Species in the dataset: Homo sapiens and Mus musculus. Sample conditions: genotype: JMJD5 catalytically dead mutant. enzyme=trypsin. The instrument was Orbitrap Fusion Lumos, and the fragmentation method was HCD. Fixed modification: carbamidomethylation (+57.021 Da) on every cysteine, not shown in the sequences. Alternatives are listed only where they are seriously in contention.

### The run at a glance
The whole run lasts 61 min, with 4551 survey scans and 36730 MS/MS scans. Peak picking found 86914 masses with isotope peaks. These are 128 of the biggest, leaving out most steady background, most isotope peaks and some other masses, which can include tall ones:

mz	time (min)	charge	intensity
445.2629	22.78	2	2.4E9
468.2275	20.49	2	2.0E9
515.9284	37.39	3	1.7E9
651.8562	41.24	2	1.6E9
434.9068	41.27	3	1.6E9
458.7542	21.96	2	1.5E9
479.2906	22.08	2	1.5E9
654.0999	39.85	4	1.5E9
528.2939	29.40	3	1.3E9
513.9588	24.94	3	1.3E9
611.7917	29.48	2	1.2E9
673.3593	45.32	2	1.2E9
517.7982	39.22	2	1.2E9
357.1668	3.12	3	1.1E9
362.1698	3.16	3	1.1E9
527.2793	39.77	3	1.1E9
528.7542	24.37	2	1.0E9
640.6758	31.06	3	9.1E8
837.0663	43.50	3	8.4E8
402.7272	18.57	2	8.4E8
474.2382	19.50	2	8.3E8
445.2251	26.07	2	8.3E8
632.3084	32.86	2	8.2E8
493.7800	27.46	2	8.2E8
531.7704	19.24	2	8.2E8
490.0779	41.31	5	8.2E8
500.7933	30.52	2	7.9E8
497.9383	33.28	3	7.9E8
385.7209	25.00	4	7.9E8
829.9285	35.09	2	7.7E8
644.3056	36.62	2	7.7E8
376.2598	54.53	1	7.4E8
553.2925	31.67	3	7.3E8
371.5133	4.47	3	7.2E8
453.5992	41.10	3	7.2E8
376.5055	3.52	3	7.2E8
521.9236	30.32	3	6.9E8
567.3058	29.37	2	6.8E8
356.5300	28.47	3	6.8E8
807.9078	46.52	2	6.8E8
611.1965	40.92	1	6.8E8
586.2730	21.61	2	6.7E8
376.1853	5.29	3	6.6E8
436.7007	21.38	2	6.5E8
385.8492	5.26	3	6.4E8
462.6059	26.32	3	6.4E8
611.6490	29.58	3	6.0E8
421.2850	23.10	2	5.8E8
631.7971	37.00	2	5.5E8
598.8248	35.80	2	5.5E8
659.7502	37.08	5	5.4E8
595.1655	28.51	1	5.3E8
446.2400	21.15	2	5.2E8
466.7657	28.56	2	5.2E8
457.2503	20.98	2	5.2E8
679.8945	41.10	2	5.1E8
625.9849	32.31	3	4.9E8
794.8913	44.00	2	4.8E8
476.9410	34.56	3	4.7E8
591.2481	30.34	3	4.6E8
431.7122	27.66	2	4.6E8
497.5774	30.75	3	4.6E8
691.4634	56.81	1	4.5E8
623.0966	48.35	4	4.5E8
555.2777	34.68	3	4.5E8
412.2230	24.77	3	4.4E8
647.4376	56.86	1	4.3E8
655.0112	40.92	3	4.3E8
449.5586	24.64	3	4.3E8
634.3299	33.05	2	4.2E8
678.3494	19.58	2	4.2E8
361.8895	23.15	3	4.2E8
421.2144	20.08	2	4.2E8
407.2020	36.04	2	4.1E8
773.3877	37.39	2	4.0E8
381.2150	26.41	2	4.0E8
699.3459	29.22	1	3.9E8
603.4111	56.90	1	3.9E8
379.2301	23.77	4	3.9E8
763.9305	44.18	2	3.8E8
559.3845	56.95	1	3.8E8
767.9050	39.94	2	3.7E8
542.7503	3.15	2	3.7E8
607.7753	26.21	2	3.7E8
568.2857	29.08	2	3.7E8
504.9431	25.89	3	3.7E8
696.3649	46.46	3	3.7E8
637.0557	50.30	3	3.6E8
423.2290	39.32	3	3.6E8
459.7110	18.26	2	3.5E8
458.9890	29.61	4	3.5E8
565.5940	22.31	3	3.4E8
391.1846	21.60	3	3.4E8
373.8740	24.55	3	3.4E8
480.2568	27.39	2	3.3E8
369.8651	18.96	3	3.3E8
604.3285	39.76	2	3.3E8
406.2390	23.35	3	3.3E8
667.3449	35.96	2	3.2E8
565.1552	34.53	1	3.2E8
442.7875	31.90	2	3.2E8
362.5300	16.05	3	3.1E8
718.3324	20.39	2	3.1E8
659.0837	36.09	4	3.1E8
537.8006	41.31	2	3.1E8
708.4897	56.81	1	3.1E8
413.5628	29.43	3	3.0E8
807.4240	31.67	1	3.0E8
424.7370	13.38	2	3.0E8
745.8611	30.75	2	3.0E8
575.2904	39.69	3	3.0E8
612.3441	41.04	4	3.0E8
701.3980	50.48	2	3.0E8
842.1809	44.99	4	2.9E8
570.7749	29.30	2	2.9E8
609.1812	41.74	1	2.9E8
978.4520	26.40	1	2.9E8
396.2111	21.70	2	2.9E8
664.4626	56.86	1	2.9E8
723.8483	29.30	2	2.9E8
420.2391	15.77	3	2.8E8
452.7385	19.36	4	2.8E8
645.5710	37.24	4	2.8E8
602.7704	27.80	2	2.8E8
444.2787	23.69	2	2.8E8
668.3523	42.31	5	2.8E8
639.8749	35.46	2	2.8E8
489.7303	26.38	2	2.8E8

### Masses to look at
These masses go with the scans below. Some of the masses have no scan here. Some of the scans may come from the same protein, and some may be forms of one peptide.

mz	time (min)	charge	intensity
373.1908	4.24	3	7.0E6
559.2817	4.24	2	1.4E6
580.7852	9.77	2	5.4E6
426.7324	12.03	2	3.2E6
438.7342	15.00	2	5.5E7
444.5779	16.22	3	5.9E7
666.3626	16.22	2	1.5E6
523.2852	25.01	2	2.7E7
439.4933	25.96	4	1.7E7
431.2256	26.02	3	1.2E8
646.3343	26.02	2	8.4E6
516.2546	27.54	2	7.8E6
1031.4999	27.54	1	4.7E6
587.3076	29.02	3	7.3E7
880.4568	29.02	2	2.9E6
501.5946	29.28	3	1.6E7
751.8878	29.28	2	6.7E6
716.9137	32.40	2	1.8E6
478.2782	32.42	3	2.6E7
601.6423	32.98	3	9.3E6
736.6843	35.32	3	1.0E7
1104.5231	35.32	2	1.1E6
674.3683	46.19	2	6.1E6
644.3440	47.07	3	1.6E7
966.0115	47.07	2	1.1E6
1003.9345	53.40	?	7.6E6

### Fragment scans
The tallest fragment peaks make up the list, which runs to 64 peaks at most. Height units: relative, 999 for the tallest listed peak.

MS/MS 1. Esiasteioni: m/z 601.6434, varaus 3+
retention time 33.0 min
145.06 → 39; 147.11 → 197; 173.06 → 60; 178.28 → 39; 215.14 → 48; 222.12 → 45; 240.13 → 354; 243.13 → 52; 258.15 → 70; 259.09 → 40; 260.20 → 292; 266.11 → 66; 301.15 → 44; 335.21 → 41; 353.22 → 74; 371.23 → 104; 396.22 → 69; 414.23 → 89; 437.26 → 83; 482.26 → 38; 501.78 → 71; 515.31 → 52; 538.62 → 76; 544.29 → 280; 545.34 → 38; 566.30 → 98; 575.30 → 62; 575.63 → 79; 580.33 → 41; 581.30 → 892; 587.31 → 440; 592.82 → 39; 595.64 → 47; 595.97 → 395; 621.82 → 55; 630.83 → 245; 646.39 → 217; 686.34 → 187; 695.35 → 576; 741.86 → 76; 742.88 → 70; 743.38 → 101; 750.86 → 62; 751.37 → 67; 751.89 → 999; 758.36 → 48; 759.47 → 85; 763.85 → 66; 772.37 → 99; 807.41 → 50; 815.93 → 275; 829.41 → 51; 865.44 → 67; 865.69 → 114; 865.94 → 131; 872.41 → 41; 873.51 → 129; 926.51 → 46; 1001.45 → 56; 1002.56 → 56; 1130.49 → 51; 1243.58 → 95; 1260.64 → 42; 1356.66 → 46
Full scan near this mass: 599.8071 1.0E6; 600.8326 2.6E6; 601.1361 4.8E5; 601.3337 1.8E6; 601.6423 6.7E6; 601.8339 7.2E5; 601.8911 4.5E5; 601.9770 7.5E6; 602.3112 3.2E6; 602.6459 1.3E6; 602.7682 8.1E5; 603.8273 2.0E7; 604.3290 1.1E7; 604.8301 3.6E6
Top hit: [Carbamyl]-EKLEEEENLTRELK
Probability correct: 0.85
Protein: Leucine zipper protein 1 (LUZP1, Q86V48)
Annotated peaks: 145.06 (a1); 147.11 (y1); 173.06 (b1); 215.14 (internal LT); 243.13 (internal LE); 259.09 (internal EE); 260.20 (y2); 301.15 (b2); 371.23 (y3-18); 396.22 (b3-18); 414.23 (b3); 437.26 (y7^2); 501.78 (y8^2); 544.29 (y13^3); 545.34 (y4); 566.30 (y9^2); 595.64 (prec-18^3); 595.97 (prec-17^3); 621.82 (y10-18^2); 630.83 (y10^2); 646.39 (y5); 686.34 (y11-18^2); 695.35 (y11^2); 742.88 (y12-18^2); 743.38 (y12-17^2); 751.89 (y12^2); 759.47 (y6); 763.85 (b12-17^2); 772.37 (b12^2); 815.93 (y13^2); 873.51 (y7); 1002.56 (y8); 1260.64 (y10)

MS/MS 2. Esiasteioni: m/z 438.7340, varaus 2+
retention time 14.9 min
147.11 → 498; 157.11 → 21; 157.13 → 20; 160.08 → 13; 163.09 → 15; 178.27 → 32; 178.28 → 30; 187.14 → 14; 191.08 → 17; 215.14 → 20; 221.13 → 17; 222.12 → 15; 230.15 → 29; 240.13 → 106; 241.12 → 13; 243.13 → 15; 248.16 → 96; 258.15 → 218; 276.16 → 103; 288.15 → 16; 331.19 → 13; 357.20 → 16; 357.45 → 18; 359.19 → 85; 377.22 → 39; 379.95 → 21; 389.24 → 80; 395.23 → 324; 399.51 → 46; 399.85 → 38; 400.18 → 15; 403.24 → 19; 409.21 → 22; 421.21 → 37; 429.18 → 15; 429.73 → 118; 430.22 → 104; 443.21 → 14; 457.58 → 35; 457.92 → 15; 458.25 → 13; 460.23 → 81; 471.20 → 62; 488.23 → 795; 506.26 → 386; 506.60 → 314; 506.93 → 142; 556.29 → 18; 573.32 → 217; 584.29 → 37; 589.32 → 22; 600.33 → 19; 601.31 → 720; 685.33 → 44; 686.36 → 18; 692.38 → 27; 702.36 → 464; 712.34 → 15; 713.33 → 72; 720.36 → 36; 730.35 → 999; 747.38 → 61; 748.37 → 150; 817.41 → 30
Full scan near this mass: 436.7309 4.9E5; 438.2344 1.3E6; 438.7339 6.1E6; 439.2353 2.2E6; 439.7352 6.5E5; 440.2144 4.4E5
Top hit: RMAELEK
Probability correct: 0.99
Protein: Leucine zipper protein 1 (LUZP1, Q86V48) (or a close relative)
Annotated peaks: 147.11 (y1); 215.14 (internal EL-28); 243.13 (internal EL); 258.15 (y2-18); 276.16 (y2); 288.15 (b2); 331.19 (a3); 359.19 (b3); 389.24 (y3); 429.73 (prec-18^2); 430.22 (prec-17^2); 460.23 (a4); 471.20 (b4-17); 488.23 (b4); 573.32 (a5); 584.29 (b5-17); 589.32 (y5); 601.31 (b5); 702.36 (a6); 712.34 (b6-18); 713.33 (b6-17); 720.36 (y6); 730.35 (b6)

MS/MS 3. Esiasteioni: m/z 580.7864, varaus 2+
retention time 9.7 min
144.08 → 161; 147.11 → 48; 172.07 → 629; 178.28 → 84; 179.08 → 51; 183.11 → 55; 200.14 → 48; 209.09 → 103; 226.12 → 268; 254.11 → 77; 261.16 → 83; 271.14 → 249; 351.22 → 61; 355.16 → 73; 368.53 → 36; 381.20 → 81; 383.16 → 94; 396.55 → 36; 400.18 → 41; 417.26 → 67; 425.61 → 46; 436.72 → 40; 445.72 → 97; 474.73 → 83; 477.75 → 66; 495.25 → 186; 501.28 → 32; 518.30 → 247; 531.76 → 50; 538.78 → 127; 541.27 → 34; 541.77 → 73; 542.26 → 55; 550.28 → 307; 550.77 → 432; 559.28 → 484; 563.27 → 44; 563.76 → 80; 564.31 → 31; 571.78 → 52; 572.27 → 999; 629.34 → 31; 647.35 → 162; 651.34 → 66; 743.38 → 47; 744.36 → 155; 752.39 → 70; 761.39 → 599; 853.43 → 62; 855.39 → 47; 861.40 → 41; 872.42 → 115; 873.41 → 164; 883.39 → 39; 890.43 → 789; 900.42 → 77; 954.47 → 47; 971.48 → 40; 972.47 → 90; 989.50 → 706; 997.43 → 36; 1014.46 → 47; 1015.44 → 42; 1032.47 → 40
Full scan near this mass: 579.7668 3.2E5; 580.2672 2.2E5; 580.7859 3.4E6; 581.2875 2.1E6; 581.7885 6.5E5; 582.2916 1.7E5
Top hit: [Carbamyl]-QVENETRNK
Probability correct: 0.85
Protein: Leucine zipper protein 1 (LUZP1, Q86V48)
Annotated peaks: 144.08 (a1); 147.11 (y1); 172.07 (b1); 254.11 (b2-17); 261.16 (y2); 271.14 (b2); 381.20 (y6^2); 383.16 (b3-17); 400.18 (b3); 417.26 (y3); 436.72 (y7-18^2); 445.72 (y7^2); 495.25 (y8^2); 501.28 (y4-17); 518.30 (y4); 571.78 (prec-18^2); 572.27 (prec-17^2); 629.34 (y5-18); 647.35 (y5); 743.38 (y6-18); 744.36 (y6-17); 761.39 (y6); 872.42 (y7-18); 873.41 (y7-17); 883.39 (b7-17); 890.43 (y7); 900.42 (b7); 971.48 (y8-18); 972.47 (y8-17); 989.50 (y8); 997.43 (b8-17); 1014.46 (b8)

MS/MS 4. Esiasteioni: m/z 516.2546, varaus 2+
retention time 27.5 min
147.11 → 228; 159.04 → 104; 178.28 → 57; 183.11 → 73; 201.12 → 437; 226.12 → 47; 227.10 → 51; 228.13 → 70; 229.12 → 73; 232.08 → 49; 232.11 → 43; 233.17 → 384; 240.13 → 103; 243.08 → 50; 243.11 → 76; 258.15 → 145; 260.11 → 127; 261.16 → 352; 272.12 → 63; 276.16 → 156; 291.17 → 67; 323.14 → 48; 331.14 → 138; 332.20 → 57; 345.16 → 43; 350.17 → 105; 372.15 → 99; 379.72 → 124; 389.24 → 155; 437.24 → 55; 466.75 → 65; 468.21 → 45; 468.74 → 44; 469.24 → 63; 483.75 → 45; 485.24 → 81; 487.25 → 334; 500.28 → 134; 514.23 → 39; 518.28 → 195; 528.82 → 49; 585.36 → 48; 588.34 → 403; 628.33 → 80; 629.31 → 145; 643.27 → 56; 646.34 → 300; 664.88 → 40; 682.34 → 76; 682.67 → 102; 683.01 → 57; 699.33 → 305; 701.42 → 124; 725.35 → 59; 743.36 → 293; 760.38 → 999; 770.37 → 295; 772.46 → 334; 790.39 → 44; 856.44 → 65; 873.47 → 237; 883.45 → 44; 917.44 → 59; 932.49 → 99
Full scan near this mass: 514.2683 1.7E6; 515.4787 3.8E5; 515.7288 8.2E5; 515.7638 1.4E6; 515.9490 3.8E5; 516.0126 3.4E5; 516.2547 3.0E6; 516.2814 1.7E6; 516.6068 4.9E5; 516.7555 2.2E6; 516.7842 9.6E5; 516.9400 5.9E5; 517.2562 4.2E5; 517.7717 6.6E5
Top hit: [Carbamyl]-DLNQEIEK
Probability correct: 0.90
Protein: Leucine zipper protein 1 (LUZP1, Q86V48)
Annotated peaks: 147.11 (y1); 159.04 (b1); 258.15 (y2-18); 272.12 (b2); 276.16 (y2); 372.15 (internal NQE); 389.24 (y3); 437.24 (y7^2); 485.24 (internal LNQE); 514.23 (b4); 518.28 (y4); 628.33 (y5-18); 629.31 (y5-17); 643.27 (b5); 646.34 (y5); 743.36 (y6-17); 760.38 (y6); 856.44 (y7-17); 873.47 (y7)

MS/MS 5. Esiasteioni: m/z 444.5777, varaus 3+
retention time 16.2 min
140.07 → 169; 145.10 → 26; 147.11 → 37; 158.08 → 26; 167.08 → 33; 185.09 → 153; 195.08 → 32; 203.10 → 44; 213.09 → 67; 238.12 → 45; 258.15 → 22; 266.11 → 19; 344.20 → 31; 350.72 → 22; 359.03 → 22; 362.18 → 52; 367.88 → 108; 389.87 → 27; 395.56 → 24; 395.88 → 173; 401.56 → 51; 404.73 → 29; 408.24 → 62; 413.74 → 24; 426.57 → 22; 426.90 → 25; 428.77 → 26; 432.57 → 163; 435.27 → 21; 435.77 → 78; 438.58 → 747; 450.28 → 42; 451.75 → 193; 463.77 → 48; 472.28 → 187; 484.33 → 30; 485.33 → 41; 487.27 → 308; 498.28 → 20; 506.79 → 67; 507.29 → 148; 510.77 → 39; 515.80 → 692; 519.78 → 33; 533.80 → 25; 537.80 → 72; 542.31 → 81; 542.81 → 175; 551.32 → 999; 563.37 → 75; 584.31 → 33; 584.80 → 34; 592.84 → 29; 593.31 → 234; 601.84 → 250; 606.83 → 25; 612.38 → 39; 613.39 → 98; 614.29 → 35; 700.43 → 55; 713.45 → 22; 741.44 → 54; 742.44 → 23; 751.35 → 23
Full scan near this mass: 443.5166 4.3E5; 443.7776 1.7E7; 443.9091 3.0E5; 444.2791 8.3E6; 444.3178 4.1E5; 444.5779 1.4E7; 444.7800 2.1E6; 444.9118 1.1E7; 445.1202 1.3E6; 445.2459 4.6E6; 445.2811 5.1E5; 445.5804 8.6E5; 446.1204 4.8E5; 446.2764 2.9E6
Top hit: ETASSRHLRFK
Probability correct: 0.99
Protein: Leucine zipper protein 1 (LUZP1, Q86V48)
Annotated peaks: 147.11 (y1); 203.10 (a2); 213.09 (b2-18); 344.20 (y8^3); 350.72 (y5^2); 367.88 (y9^3); 401.56 (y10^3); 428.77 (y6^2); 438.58 (prec-18^3); 450.28 (y3); 463.77 (y7-17^2); 472.28 (y7^2); 506.79 (y8-18^2); 507.29 (y8-17^2); 510.77 (b9-18^2); 515.80 (y8^2); 519.78 (b9^2); 542.31 (y9-18^2); 542.81 (y9-17^2); 551.32 (y9^2); 563.37 (y4); 584.31 (b10-18^2); 584.80 (b10-17^2); 592.84 (y10-18^2); 593.31 (b10^2); 601.84 (y10^2); 614.29 (b6-18); 700.43 (y5); 751.35 (b7-18)

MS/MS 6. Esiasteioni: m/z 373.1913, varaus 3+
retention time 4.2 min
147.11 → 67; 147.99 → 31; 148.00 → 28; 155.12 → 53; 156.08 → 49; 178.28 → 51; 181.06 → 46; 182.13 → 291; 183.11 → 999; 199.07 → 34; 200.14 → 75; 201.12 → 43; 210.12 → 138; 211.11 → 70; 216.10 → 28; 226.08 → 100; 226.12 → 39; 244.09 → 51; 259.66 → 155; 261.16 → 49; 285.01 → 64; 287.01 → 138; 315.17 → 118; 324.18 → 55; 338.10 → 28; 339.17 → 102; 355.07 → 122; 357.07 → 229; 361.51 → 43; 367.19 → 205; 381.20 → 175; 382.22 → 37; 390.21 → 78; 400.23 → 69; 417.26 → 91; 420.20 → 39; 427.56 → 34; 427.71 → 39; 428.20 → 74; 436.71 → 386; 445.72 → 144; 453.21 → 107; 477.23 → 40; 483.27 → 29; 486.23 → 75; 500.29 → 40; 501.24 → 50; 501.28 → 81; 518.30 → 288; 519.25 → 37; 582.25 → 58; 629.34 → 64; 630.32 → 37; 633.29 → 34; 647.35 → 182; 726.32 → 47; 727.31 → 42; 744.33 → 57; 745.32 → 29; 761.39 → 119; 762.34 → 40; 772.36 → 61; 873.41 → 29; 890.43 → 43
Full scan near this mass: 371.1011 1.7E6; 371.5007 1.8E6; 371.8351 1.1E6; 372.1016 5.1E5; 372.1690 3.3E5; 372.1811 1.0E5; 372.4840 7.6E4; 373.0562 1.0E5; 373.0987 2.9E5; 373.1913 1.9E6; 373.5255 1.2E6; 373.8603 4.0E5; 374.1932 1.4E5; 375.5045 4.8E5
Compared with scan 3, the neutral mass is about 43.01 Da lighter. Shared peaks include scan 3's y2, y3, y4, y5, y6, y6^2, y7 and y7^2.
Top hit: QVENETRNK
Probability correct: 0.99
Protein: Leucine zipper protein 1 (LUZP1, Q86V48)
Annotated peaks: 147.11 (y1); 200.14 (a2); 210.12 (b2-18); 211.11 (b2-17); 216.10 (internal EN-28); 226.08 (internal EN-18); 244.09 (internal EN); 259.66 (y4^2); 261.16 (y2); 315.17 (y5-18^2); 324.18 (y5^2); 339.17 (b3-18); 367.19 (prec-18^3); 381.20 (y6^2); 400.23 (y3-17); 417.26 (y3); 420.20 (b7-18^2); 436.71 (y7-18^2); 445.72 (y7^2); 453.21 (b4-18); 477.23 (b8-18^2); 486.23 (b8^2); 500.29 (y4-18); 501.24 (internal NETR); 501.28 (y4-17); 518.30 (y4); 582.25 (b5-18); 629.34 (y5-18); 630.32 (y5-17); 647.35 (y5); 761.39 (y6); 873.41 (y7-17); 890.43 (y7)

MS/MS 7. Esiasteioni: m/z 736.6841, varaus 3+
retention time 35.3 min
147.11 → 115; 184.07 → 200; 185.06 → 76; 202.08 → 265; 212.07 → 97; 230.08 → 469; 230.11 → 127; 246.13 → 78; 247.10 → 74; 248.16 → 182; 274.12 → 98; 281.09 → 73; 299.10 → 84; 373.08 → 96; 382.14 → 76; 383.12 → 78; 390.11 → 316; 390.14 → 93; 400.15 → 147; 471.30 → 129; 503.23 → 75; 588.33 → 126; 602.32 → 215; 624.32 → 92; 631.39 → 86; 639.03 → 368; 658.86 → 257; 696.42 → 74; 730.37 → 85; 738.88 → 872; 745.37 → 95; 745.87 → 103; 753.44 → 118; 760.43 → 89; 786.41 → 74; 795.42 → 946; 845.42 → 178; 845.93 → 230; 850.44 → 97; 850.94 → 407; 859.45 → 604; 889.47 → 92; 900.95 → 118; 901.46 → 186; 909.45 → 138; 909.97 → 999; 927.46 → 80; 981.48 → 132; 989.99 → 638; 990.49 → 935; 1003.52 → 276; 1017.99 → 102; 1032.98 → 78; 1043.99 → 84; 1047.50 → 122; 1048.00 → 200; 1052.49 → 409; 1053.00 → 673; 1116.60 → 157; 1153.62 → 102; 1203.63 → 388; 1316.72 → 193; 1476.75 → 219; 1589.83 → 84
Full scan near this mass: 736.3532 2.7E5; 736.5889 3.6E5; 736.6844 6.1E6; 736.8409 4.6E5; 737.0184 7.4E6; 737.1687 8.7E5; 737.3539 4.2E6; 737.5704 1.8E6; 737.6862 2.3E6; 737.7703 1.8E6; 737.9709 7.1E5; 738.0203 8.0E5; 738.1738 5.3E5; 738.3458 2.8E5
Top hit: NDCTQLCLSLNEERNLTK
Probability correct: 0.99
Protein: Leucine zipper protein 1 (LUZP1, Q86V48)
Annotated peaks: 147.11 (y1); 202.08 (a2); 212.07 (b2-18); 230.08 (b2); 230.11 (internal TQ); 246.13 (internal LC-28); 248.16 (y2); 274.12 (internal LC); 373.08 (b3-17); 390.11 (b3); 390.14 (internal CTQ); 503.23 (internal CTQL); 602.32 (y10^2); 631.39 (y5); 658.86 (y11^2); 730.37 (y12-17^2); 738.88 (y12^2); 760.43 (y6); 786.41 (y13-18^2); 795.42 (y13^2); 850.44 (y14-18^2); 850.94 (y14-17^2); 859.45 (y14^2); 889.47 (y7); 901.46 (y15-17^2); 909.97 (y15^2); 981.48 (y16-17^2); 989.99 (y16^2); 990.49 (y16^2+i); 1003.52 (y8); 1047.50 (y17^2); 1048.00 (y17^2+i); 1116.60 (y9); 1203.63 (y10); 1316.72 (y11); 1476.75 (y12); 1589.83 (y13)

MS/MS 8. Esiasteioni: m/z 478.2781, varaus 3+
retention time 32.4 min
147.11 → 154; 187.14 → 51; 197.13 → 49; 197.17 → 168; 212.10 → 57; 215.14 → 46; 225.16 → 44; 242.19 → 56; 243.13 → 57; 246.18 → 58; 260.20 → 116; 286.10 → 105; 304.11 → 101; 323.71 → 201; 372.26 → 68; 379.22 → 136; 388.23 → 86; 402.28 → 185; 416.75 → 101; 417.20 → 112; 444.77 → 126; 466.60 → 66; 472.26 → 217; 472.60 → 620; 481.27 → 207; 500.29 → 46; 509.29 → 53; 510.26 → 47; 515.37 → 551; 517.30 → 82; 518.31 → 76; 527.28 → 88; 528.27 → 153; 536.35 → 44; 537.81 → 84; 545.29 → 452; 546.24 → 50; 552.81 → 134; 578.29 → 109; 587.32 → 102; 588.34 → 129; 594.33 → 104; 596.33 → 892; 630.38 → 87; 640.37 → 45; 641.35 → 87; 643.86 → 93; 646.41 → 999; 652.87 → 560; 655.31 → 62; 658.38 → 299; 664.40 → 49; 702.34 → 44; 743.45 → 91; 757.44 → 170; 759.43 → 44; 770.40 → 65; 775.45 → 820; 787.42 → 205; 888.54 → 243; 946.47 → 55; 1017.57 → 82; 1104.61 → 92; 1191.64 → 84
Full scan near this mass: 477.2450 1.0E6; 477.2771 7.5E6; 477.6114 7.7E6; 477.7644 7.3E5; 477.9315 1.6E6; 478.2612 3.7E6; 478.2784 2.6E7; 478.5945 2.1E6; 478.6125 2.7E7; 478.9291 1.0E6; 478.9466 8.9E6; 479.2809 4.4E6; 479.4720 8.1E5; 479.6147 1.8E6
Top hit: KISSELEMLRVK
Probability correct: 0.99
Protein: Leucine zipper protein 1 (LUZP1, Q86V48)
Annotated peaks: 147.11 (y1); 215.14 (internal EL-28); 225.16 (b2-17); 242.19 (b2); 243.13 (internal EL); 246.18 (y2); 286.10 (internal SSE-18); 304.11 (internal SSE); 323.71 (y5^2); 379.22 (y6-18^2); 388.23 (y6^2); 402.28 (y3); 417.20 (internal ISSE); 444.77 (y7^2); 472.60 (prec-17^3); 500.29 (y8-18^2); 509.29 (y8^2); 515.37 (y4); 517.30 (a5); 527.28 (b5-18); 528.27 (b5-17); 545.29 (b5); 552.81 (y9^2); 587.32 (y10-18^2); 594.33 (b10^2); 596.33 (y10^2); 630.38 (a6); 640.37 (b6-18); 641.35 (b6-17); 643.86 (b11^2); 646.41 (y5); 652.87 (y11^2); 658.38 (b6); 757.44 (y6-18); 759.43 (a7); 770.40 (b7-17); 775.45 (y6); 787.42 (b7); 888.54 (y7); 1017.57 (y8); 1104.61 (y9); 1191.64 (y10)

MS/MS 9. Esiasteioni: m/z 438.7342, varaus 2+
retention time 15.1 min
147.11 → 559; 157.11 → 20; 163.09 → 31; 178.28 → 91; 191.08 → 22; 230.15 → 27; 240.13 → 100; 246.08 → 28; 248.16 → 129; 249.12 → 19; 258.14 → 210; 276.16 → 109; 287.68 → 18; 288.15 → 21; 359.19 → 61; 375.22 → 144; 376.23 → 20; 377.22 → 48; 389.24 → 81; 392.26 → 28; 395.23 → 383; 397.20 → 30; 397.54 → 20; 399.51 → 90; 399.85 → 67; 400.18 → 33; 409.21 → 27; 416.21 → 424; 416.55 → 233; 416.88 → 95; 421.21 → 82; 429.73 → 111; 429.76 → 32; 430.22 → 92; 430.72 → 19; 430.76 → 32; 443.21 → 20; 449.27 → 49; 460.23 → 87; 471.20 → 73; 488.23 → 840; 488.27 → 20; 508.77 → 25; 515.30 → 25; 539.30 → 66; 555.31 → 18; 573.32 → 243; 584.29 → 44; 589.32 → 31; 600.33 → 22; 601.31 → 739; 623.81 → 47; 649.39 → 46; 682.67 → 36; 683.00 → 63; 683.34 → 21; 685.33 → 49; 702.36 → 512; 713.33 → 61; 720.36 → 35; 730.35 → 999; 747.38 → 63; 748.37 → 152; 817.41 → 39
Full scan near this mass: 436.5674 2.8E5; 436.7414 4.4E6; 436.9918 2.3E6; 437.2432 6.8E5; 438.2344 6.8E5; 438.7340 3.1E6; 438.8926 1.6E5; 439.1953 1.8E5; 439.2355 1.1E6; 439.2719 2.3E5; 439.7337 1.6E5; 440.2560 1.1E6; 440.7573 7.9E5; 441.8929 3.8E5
Same precursor as scan 2 and at about the same time. Shared peaks include scan 2's b4, b5, b6, y1, y2, y3, y5 and y6.
Top hit: RMAELEK
Probability correct: 0.99
Protein: Leucine zipper protein 1 (LUZP1, Q86V48) (or a close relative)
Annotated peaks: 147.11 (y1); 258.14 (y2-18); 276.16 (y2); 288.15 (b2); 359.19 (b3); 389.24 (y3); 429.73 (prec-18^2); 430.22 (prec-17^2); 460.23 (a4); 471.20 (b4-17); 488.23 (b4); 573.32 (a5); 584.29 (b5-17); 589.32 (y5); 601.31 (b5); 702.36 (a6); 713.33 (b6-17); 720.36 (y6); 730.35 (b6)

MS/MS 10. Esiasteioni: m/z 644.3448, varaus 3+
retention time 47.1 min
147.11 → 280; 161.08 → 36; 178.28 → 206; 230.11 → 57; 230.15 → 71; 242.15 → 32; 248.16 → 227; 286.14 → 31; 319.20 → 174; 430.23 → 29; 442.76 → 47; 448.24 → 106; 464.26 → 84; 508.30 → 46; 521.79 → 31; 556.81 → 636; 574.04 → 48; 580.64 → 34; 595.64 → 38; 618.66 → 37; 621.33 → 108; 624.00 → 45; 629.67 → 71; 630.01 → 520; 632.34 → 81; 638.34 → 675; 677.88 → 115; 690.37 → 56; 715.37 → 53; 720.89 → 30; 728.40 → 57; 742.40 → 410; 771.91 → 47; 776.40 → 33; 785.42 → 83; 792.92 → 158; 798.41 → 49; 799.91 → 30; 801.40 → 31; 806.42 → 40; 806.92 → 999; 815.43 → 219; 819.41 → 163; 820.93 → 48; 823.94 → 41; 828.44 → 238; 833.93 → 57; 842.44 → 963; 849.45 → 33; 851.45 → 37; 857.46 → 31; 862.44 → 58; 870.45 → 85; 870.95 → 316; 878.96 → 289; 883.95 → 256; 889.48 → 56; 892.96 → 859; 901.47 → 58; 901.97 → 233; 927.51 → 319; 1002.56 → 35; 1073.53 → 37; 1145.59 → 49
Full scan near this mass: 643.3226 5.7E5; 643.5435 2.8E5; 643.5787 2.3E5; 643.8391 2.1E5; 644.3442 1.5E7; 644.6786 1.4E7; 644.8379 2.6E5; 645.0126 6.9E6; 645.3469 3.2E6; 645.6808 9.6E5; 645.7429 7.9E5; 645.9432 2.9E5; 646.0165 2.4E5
Top hit: [Carbamyl]-LQSLSRRLDELEEATK
Probability correct: 0.85
Protein: Leucine zipper protein 1 (LUZP1, Q86V48)
Annotated peaks: 147.11 (y1); 230.15 (y2-18); 248.16 (y2); 319.20 (y3); 430.23 (y4-18); 442.76 (b7^2); 448.24 (y4); 556.81 (b9^2); 621.33 (b10^2); 638.34 (prec-18^3); 677.88 (b11^2); 690.37 (y6); 715.37 (y12-17^2); 728.40 (b6); 742.40 (b12^2); 771.91 (y13-17^2); 798.41 (b13-17^2); 801.40 (y7-18); 806.92 (b13^2); 815.43 (y14-17^2); 819.41 (y7); 823.94 (y14^2); 833.93 (b14-17^2); 842.44 (b14^2); 878.96 (y15-18^2); 883.95 (b15-18^2); 892.96 (b15^2)

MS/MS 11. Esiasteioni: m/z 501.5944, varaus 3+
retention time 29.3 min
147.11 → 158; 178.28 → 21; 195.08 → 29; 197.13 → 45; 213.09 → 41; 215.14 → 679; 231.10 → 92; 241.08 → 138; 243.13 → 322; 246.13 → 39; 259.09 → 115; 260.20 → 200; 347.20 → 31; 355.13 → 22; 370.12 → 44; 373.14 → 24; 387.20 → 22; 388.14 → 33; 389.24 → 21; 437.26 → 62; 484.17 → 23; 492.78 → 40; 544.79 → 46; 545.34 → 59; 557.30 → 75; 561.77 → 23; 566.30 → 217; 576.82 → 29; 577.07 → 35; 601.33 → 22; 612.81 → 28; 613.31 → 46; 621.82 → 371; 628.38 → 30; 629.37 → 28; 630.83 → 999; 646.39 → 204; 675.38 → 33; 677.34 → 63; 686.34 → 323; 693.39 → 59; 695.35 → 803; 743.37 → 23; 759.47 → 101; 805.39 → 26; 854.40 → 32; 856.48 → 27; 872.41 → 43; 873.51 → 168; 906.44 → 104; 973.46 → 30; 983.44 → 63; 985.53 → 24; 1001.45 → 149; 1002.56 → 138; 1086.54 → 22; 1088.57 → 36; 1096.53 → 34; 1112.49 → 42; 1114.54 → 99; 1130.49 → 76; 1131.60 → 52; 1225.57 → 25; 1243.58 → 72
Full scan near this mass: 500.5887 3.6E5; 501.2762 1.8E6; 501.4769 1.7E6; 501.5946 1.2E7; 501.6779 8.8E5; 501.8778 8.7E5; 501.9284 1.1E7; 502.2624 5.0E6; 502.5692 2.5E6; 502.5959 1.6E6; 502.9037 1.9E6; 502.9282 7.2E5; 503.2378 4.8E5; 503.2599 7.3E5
Against scan 1, this peptide measures about 300.15 Da lighter. The peaks in common include that scan's y5, y6, y7, y7^2, y8, y9^2, y10^2 and y11^2.
Top hit: LEEEENLTRELK
Probability correct: 0.99
Protein: Leucine zipper protein 1 (LUZP1, Q86V48)
Annotated peaks: 147.11 (y1); 215.14 (a2); 231.10 (internal EE-28); 241.08 (internal EE-18); 243.13 (b2); 259.09 (internal EE); 260.20 (y2); 355.13 (internal EEN-18); 370.12 (internal EEE-18); 373.14 (internal EEN); 387.20 (internal TRE); 388.14 (internal EEE); 389.24 (y3); 437.26 (y7^2); 492.78 (y8-18^2); 545.34 (y4); 557.30 (y9-18^2); 566.30 (y9^2); 621.82 (y10-18^2); 628.38 (y5-18); 629.37 (y5-17); 630.83 (y10^2); 646.39 (y5); 686.34 (y11-18^2); 695.35 (y11^2); 759.47 (y6); 856.48 (y7-17); 873.51 (y7); 985.53 (y8-17); 1002.56 (y8); 1086.54 (a9); 1096.53 (b9-18); 1114.54 (b9); 1131.60 (y9); 1225.57 (b10-18); 1243.58 (b10)

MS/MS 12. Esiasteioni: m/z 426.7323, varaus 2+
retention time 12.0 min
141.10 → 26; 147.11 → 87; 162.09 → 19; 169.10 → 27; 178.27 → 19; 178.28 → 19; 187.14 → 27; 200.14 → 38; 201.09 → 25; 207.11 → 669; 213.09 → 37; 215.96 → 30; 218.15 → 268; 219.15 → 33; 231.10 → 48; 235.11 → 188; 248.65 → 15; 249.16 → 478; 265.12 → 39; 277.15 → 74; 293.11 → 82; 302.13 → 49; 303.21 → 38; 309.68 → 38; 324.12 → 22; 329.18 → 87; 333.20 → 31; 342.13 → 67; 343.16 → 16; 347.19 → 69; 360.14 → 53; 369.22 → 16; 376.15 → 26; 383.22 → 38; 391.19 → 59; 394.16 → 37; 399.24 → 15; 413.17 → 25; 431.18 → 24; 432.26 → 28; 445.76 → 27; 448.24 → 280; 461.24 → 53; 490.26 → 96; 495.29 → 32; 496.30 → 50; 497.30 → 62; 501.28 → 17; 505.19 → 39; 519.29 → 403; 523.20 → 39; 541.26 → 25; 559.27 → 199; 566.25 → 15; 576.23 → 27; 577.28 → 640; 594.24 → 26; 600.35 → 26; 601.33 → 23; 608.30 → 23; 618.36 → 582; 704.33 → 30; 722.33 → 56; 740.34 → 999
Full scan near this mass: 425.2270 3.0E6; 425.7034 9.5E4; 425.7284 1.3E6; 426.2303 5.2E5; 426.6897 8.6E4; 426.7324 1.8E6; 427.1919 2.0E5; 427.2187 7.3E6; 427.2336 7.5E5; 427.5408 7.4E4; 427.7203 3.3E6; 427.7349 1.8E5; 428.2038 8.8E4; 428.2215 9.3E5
Top hit: SFVSERK
Probability correct: 0.99
Protein: Leucine zipper protein 1 (LUZP1, Q86V48)
Annotated peaks: 147.11 (y1); 207.11 (a2); 235.11 (b2); 303.21 (y2); 309.68 (y5^2); 383.22 (y6^2); 432.26 (y3); 501.28 (y4-18); 519.29 (y4); 600.35 (y5-18); 601.33 (y5-17); 618.36 (y5)

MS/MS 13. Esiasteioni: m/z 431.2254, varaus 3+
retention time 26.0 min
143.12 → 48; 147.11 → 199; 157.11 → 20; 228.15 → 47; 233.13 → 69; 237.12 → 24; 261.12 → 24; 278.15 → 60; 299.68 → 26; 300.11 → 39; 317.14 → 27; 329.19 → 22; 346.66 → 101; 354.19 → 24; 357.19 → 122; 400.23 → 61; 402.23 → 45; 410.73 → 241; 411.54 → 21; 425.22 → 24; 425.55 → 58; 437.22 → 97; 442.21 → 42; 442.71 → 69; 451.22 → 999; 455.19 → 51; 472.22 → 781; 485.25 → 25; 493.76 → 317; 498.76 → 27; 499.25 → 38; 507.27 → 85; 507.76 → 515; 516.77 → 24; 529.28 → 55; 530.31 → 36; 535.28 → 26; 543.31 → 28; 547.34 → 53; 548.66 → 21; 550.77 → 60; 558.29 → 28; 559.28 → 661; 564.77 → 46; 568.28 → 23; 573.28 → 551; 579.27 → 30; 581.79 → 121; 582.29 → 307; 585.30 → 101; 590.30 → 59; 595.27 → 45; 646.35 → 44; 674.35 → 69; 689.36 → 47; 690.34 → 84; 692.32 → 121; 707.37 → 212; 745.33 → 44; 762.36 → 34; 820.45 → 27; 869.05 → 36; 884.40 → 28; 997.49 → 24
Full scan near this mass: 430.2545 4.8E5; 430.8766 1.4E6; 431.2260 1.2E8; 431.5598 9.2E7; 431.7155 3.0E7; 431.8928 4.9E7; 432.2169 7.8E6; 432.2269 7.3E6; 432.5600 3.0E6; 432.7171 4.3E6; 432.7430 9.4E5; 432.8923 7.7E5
Top hit: RAEDLCRLMK
Probability correct: 0.99
Protein: Leucine zipper protein 1 (LUZP1, Q86V48)
Annotated peaks: 147.11 (y1); 228.15 (b2); 261.12 (y2-17); 278.15 (y2); 317.14 (internal CR); 329.19 (a3); 354.19 (y5^2); 357.19 (b3); 410.73 (y6^2); 425.22 (prec-18^3); 425.55 (prec-17^3); 442.21 (b7-18^2); 442.71 (b7-17^2); 451.22 (b7^2); 455.19 (b4-17); 472.22 (b4); 498.76 (b8-18^2); 499.25 (b8-17^2); 507.76 (b8^2); 530.31 (y4-17); 543.31 (internal LCRL); 547.34 (y4); 559.28 (y9-18^2); 564.77 (b9-17^2); 568.28 (y9^2); 573.28 (b9^2); 585.30 (b5); 690.34 (y5-17); 707.37 (y5); 745.33 (b6); 820.45 (y6); 884.40 (b7-17); 997.49 (b8-17)

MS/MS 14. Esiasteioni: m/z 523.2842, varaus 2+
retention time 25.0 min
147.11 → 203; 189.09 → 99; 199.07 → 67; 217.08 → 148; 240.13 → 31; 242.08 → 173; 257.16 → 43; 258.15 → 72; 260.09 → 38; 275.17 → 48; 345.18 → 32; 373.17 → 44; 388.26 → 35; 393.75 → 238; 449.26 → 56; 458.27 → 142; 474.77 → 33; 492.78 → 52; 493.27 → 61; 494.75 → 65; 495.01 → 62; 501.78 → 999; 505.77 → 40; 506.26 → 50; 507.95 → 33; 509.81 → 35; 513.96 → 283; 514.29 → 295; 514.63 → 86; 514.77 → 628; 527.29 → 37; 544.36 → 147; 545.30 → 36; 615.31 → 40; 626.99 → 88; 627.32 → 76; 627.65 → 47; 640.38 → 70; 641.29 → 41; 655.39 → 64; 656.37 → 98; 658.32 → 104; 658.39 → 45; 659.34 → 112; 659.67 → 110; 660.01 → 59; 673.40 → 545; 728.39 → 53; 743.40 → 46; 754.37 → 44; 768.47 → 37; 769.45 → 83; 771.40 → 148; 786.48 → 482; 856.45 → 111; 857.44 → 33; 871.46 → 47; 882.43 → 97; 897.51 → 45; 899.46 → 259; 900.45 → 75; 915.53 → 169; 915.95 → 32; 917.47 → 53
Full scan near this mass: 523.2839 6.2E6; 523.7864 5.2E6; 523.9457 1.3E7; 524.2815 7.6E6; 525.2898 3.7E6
Top hit: [Carbamyl]-SEIERLQK
Probability correct: 0.90
Protein: Leucine zipper protein 1 (LUZP1, Q86V48)
Annotated peaks: 147.11 (y1); 242.08 (b2-18); 257.16 (y2-18); 258.15 (y2-17); 260.09 (b2); 275.17 (y2); 345.18 (a3); 373.17 (b3); 388.26 (y3); 393.75 (y6^2); 449.26 (y7-18^2); 458.27 (y7^2); 514.77 (prec-17^2); 527.29 (internal ERLQ); 544.36 (y4); 641.29 (b5-17); 655.39 (y5-18); 656.37 (y5-17); 658.32 (b5); 673.40 (y5); 743.40 (a6); 754.37 (b6-17); 768.47 (y6-18); 769.45 (y6-17); 771.40 (b6); 786.48 (y6); 871.46 (a7); 882.43 (b7-17); 897.51 (y7-18); 899.46 (b7); 915.53 (y7)

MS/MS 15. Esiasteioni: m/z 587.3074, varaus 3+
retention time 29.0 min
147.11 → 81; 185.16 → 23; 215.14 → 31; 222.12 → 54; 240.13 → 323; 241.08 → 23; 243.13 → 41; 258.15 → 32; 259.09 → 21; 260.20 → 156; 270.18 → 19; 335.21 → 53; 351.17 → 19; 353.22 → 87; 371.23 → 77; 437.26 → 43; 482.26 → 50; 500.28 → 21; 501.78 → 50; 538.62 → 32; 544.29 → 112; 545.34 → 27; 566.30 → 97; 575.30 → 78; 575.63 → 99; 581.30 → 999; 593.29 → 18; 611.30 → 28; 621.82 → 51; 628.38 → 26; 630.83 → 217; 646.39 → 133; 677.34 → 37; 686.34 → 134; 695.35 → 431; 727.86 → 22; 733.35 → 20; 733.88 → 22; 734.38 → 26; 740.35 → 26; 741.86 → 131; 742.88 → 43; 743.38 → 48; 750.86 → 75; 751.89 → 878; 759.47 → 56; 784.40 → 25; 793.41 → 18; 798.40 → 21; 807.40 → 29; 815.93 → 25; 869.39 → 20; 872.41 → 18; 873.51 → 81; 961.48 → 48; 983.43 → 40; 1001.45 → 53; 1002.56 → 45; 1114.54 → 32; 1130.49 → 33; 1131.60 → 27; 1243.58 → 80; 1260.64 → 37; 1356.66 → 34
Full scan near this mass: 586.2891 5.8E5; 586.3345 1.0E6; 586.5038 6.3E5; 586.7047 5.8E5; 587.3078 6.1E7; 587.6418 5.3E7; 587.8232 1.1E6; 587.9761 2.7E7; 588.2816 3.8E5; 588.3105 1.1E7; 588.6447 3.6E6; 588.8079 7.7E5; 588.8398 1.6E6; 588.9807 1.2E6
Compared with scan 1, the neutral mass is about 43.01 Da lighter. The peaks in common include scan 1's y8^2, y9^2, y10, y10^2, y11^2, y12^2, y13^2 and y13^3. Shifted by that mass, divided by the ion's charge: scan 1's b2 to 258.15, b3 to 371.23, b12^2 to 750.86.
Top hit: EKLEEEENLTRELK
Probability correct: 0.99
Protein: Leucine zipper protein 1 (LUZP1, Q86V48)
Annotated peaks: 147.11 (y1); 215.14 (internal LT); 240.13 (b2-18); 241.08 (internal EE-18); 243.13 (internal LE); 258.15 (b2); 259.09 (internal EE); 260.20 (y2); 353.22 (b3-18); 371.23 (b3); 437.26 (y7^2); 482.26 (b4-18); 500.28 (b4); 501.78 (y8^2); 544.29 (y13^3); 545.34 (y4); 566.30 (y9^2); 581.30 (prec-18^3); 611.30 (b5-18); 621.82 (y10-18^2); 628.38 (y5-18); 630.83 (y10^2); 646.39 (y5); 677.34 (b11-18^2); 686.34 (b11^2); 695.35 (y11^2); 740.35 (b6-18); 741.86 (b12-18^2); 742.88 (y12-18^2); 743.38 (y12-17^2); 750.86 (b12^2); 751.89 (y12^2); 759.47 (y6); 798.40 (b13-18^2); 807.40 (b13^2); 815.93 (y13^2); 869.39 (b7-18); 873.51 (y7); 983.43 (b8-18); 1001.45 (b8); 1002.56 (y8); 1131.60 (y9); 1260.64 (y10)

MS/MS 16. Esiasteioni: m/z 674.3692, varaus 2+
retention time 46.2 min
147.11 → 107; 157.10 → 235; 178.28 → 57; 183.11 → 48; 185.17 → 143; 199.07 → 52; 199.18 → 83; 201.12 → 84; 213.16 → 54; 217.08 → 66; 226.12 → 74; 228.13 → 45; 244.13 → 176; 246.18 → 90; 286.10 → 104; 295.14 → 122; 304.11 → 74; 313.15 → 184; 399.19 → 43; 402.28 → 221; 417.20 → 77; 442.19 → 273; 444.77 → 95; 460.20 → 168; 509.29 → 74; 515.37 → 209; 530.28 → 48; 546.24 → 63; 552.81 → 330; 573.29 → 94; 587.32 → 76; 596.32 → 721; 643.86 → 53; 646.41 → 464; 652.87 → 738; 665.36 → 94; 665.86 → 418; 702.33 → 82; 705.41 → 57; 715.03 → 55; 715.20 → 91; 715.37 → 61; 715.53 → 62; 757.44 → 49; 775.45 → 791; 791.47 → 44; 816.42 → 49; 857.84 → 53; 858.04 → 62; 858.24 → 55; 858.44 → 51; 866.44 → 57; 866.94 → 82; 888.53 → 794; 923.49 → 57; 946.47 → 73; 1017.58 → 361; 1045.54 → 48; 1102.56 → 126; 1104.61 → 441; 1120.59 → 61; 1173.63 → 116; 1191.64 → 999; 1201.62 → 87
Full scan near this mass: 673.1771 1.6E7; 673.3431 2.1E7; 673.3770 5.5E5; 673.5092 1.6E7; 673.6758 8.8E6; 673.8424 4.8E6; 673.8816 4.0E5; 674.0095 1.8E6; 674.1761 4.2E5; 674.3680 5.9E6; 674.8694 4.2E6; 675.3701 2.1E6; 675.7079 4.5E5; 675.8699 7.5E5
Compared with scan 8, the neutral mass is about 85.09 Da lighter. Recurring here: scan 8's y7, y7^2, y8, y8^2, y9, y9^2, y10 and y10^2. Moved by the same mass: that scan's b2 to 157.10 (b1 here), b5 to 460.20 (b4 here), b6 to 573.29 (b5 here), b7 to 702.33 (b6 here).
Top hit: [Carbamyl]-ISSELEMLRVK
Probability correct: 0.85
Protein: Leucine zipper protein 1 (LUZP1, Q86V48)
Annotated peaks: 147.11 (y1); 157.10 (b1); 199.07 (internal SE-18); 217.08 (internal SE); 226.12 (b2-18); 244.13 (b2); 246.18 (y2); 286.10 (internal SSE-18); 304.11 (internal SSE); 313.15 (b3-18); 402.28 (y3); 417.20 (internal SSEL); 442.19 (b4-18); 444.77 (y7^2); 460.20 (b4); 509.29 (y8^2); 515.37 (y4); 530.28 (internal EMLR); 552.81 (y9^2); 573.29 (b5); 587.32 (y10-18^2); 596.32 (y10^2); 646.41 (y5); 665.36 (prec-18^2); 665.86 (prec-17^2); 702.33 (b6); 757.44 (y6-18); 775.45 (y6); 888.53 (y7); 946.47 (b8); 1017.58 (y8); 1102.56 (b9); 1104.61 (y9); 1173.63 (y10-18); 1191.64 (y10); 1201.62 (b10)

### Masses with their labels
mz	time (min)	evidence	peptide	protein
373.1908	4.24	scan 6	QVENETRNK	LUZP1
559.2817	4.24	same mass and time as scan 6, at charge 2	QVENETRNK	LUZP1
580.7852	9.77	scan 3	[Carbamyl]-QVENETRNK	LUZP1
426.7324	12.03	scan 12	SFVSERK	LUZP1
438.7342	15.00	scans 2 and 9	RMAELEK	LUZP1 (or a close relative)
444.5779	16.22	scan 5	ETASSRHLRFK	LUZP1
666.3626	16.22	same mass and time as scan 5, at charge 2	ETASSRHLRFK	LUZP1
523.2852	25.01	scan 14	[Carbamyl]-SEIERLQK	LUZP1
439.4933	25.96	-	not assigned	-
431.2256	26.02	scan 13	RAEDLCRLMK	LUZP1
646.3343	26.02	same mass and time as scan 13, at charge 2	RAEDLCRLMK	LUZP1
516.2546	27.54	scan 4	[Carbamyl]-DLNQEIEK	LUZP1
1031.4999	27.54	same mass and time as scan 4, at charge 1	[Carbamyl]-DLNQEIEK	LUZP1
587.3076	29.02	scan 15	EKLEEEENLTRELK	LUZP1
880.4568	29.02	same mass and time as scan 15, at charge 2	EKLEEEENLTRELK	LUZP1
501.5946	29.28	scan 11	LEEEENLTRELK	LUZP1
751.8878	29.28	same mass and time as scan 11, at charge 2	LEEEENLTRELK	LUZP1
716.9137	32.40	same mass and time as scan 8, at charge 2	KISSELEMLRVK	LUZP1
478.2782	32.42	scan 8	KISSELEMLRVK	LUZP1
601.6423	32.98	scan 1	[Carbamyl]-EKLEEEENLTRELK	LUZP1
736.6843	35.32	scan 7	NDCTQLCLSLNEERNLTK	LUZP1
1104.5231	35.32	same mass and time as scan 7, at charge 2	NDCTQLCLSLNEERNLTK	LUZP1
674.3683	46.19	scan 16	[Carbamyl]-ISSELEMLRVK	LUZP1
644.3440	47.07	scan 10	[Carbamyl]-LQSLSRRLDELEEATK	LUZP1
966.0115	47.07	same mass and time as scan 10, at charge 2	[Carbamyl]-LQSLSRRLDELEEATK	LUZP1
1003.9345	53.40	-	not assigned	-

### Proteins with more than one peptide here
- Scans 1, 2, 3, 4, 5, 6, 7, 8, 9, 10, 11, 12, 13, 14, 15 and 16: 13 peptides of Leucine zipper protein 1 (LUZP1, Q86V48). These scans cover residues 9-35, 84-122, 132-161, 192-198, 266-274 and 290-297 of its 1076 residues. 1 of the peptides could also come from a close relative.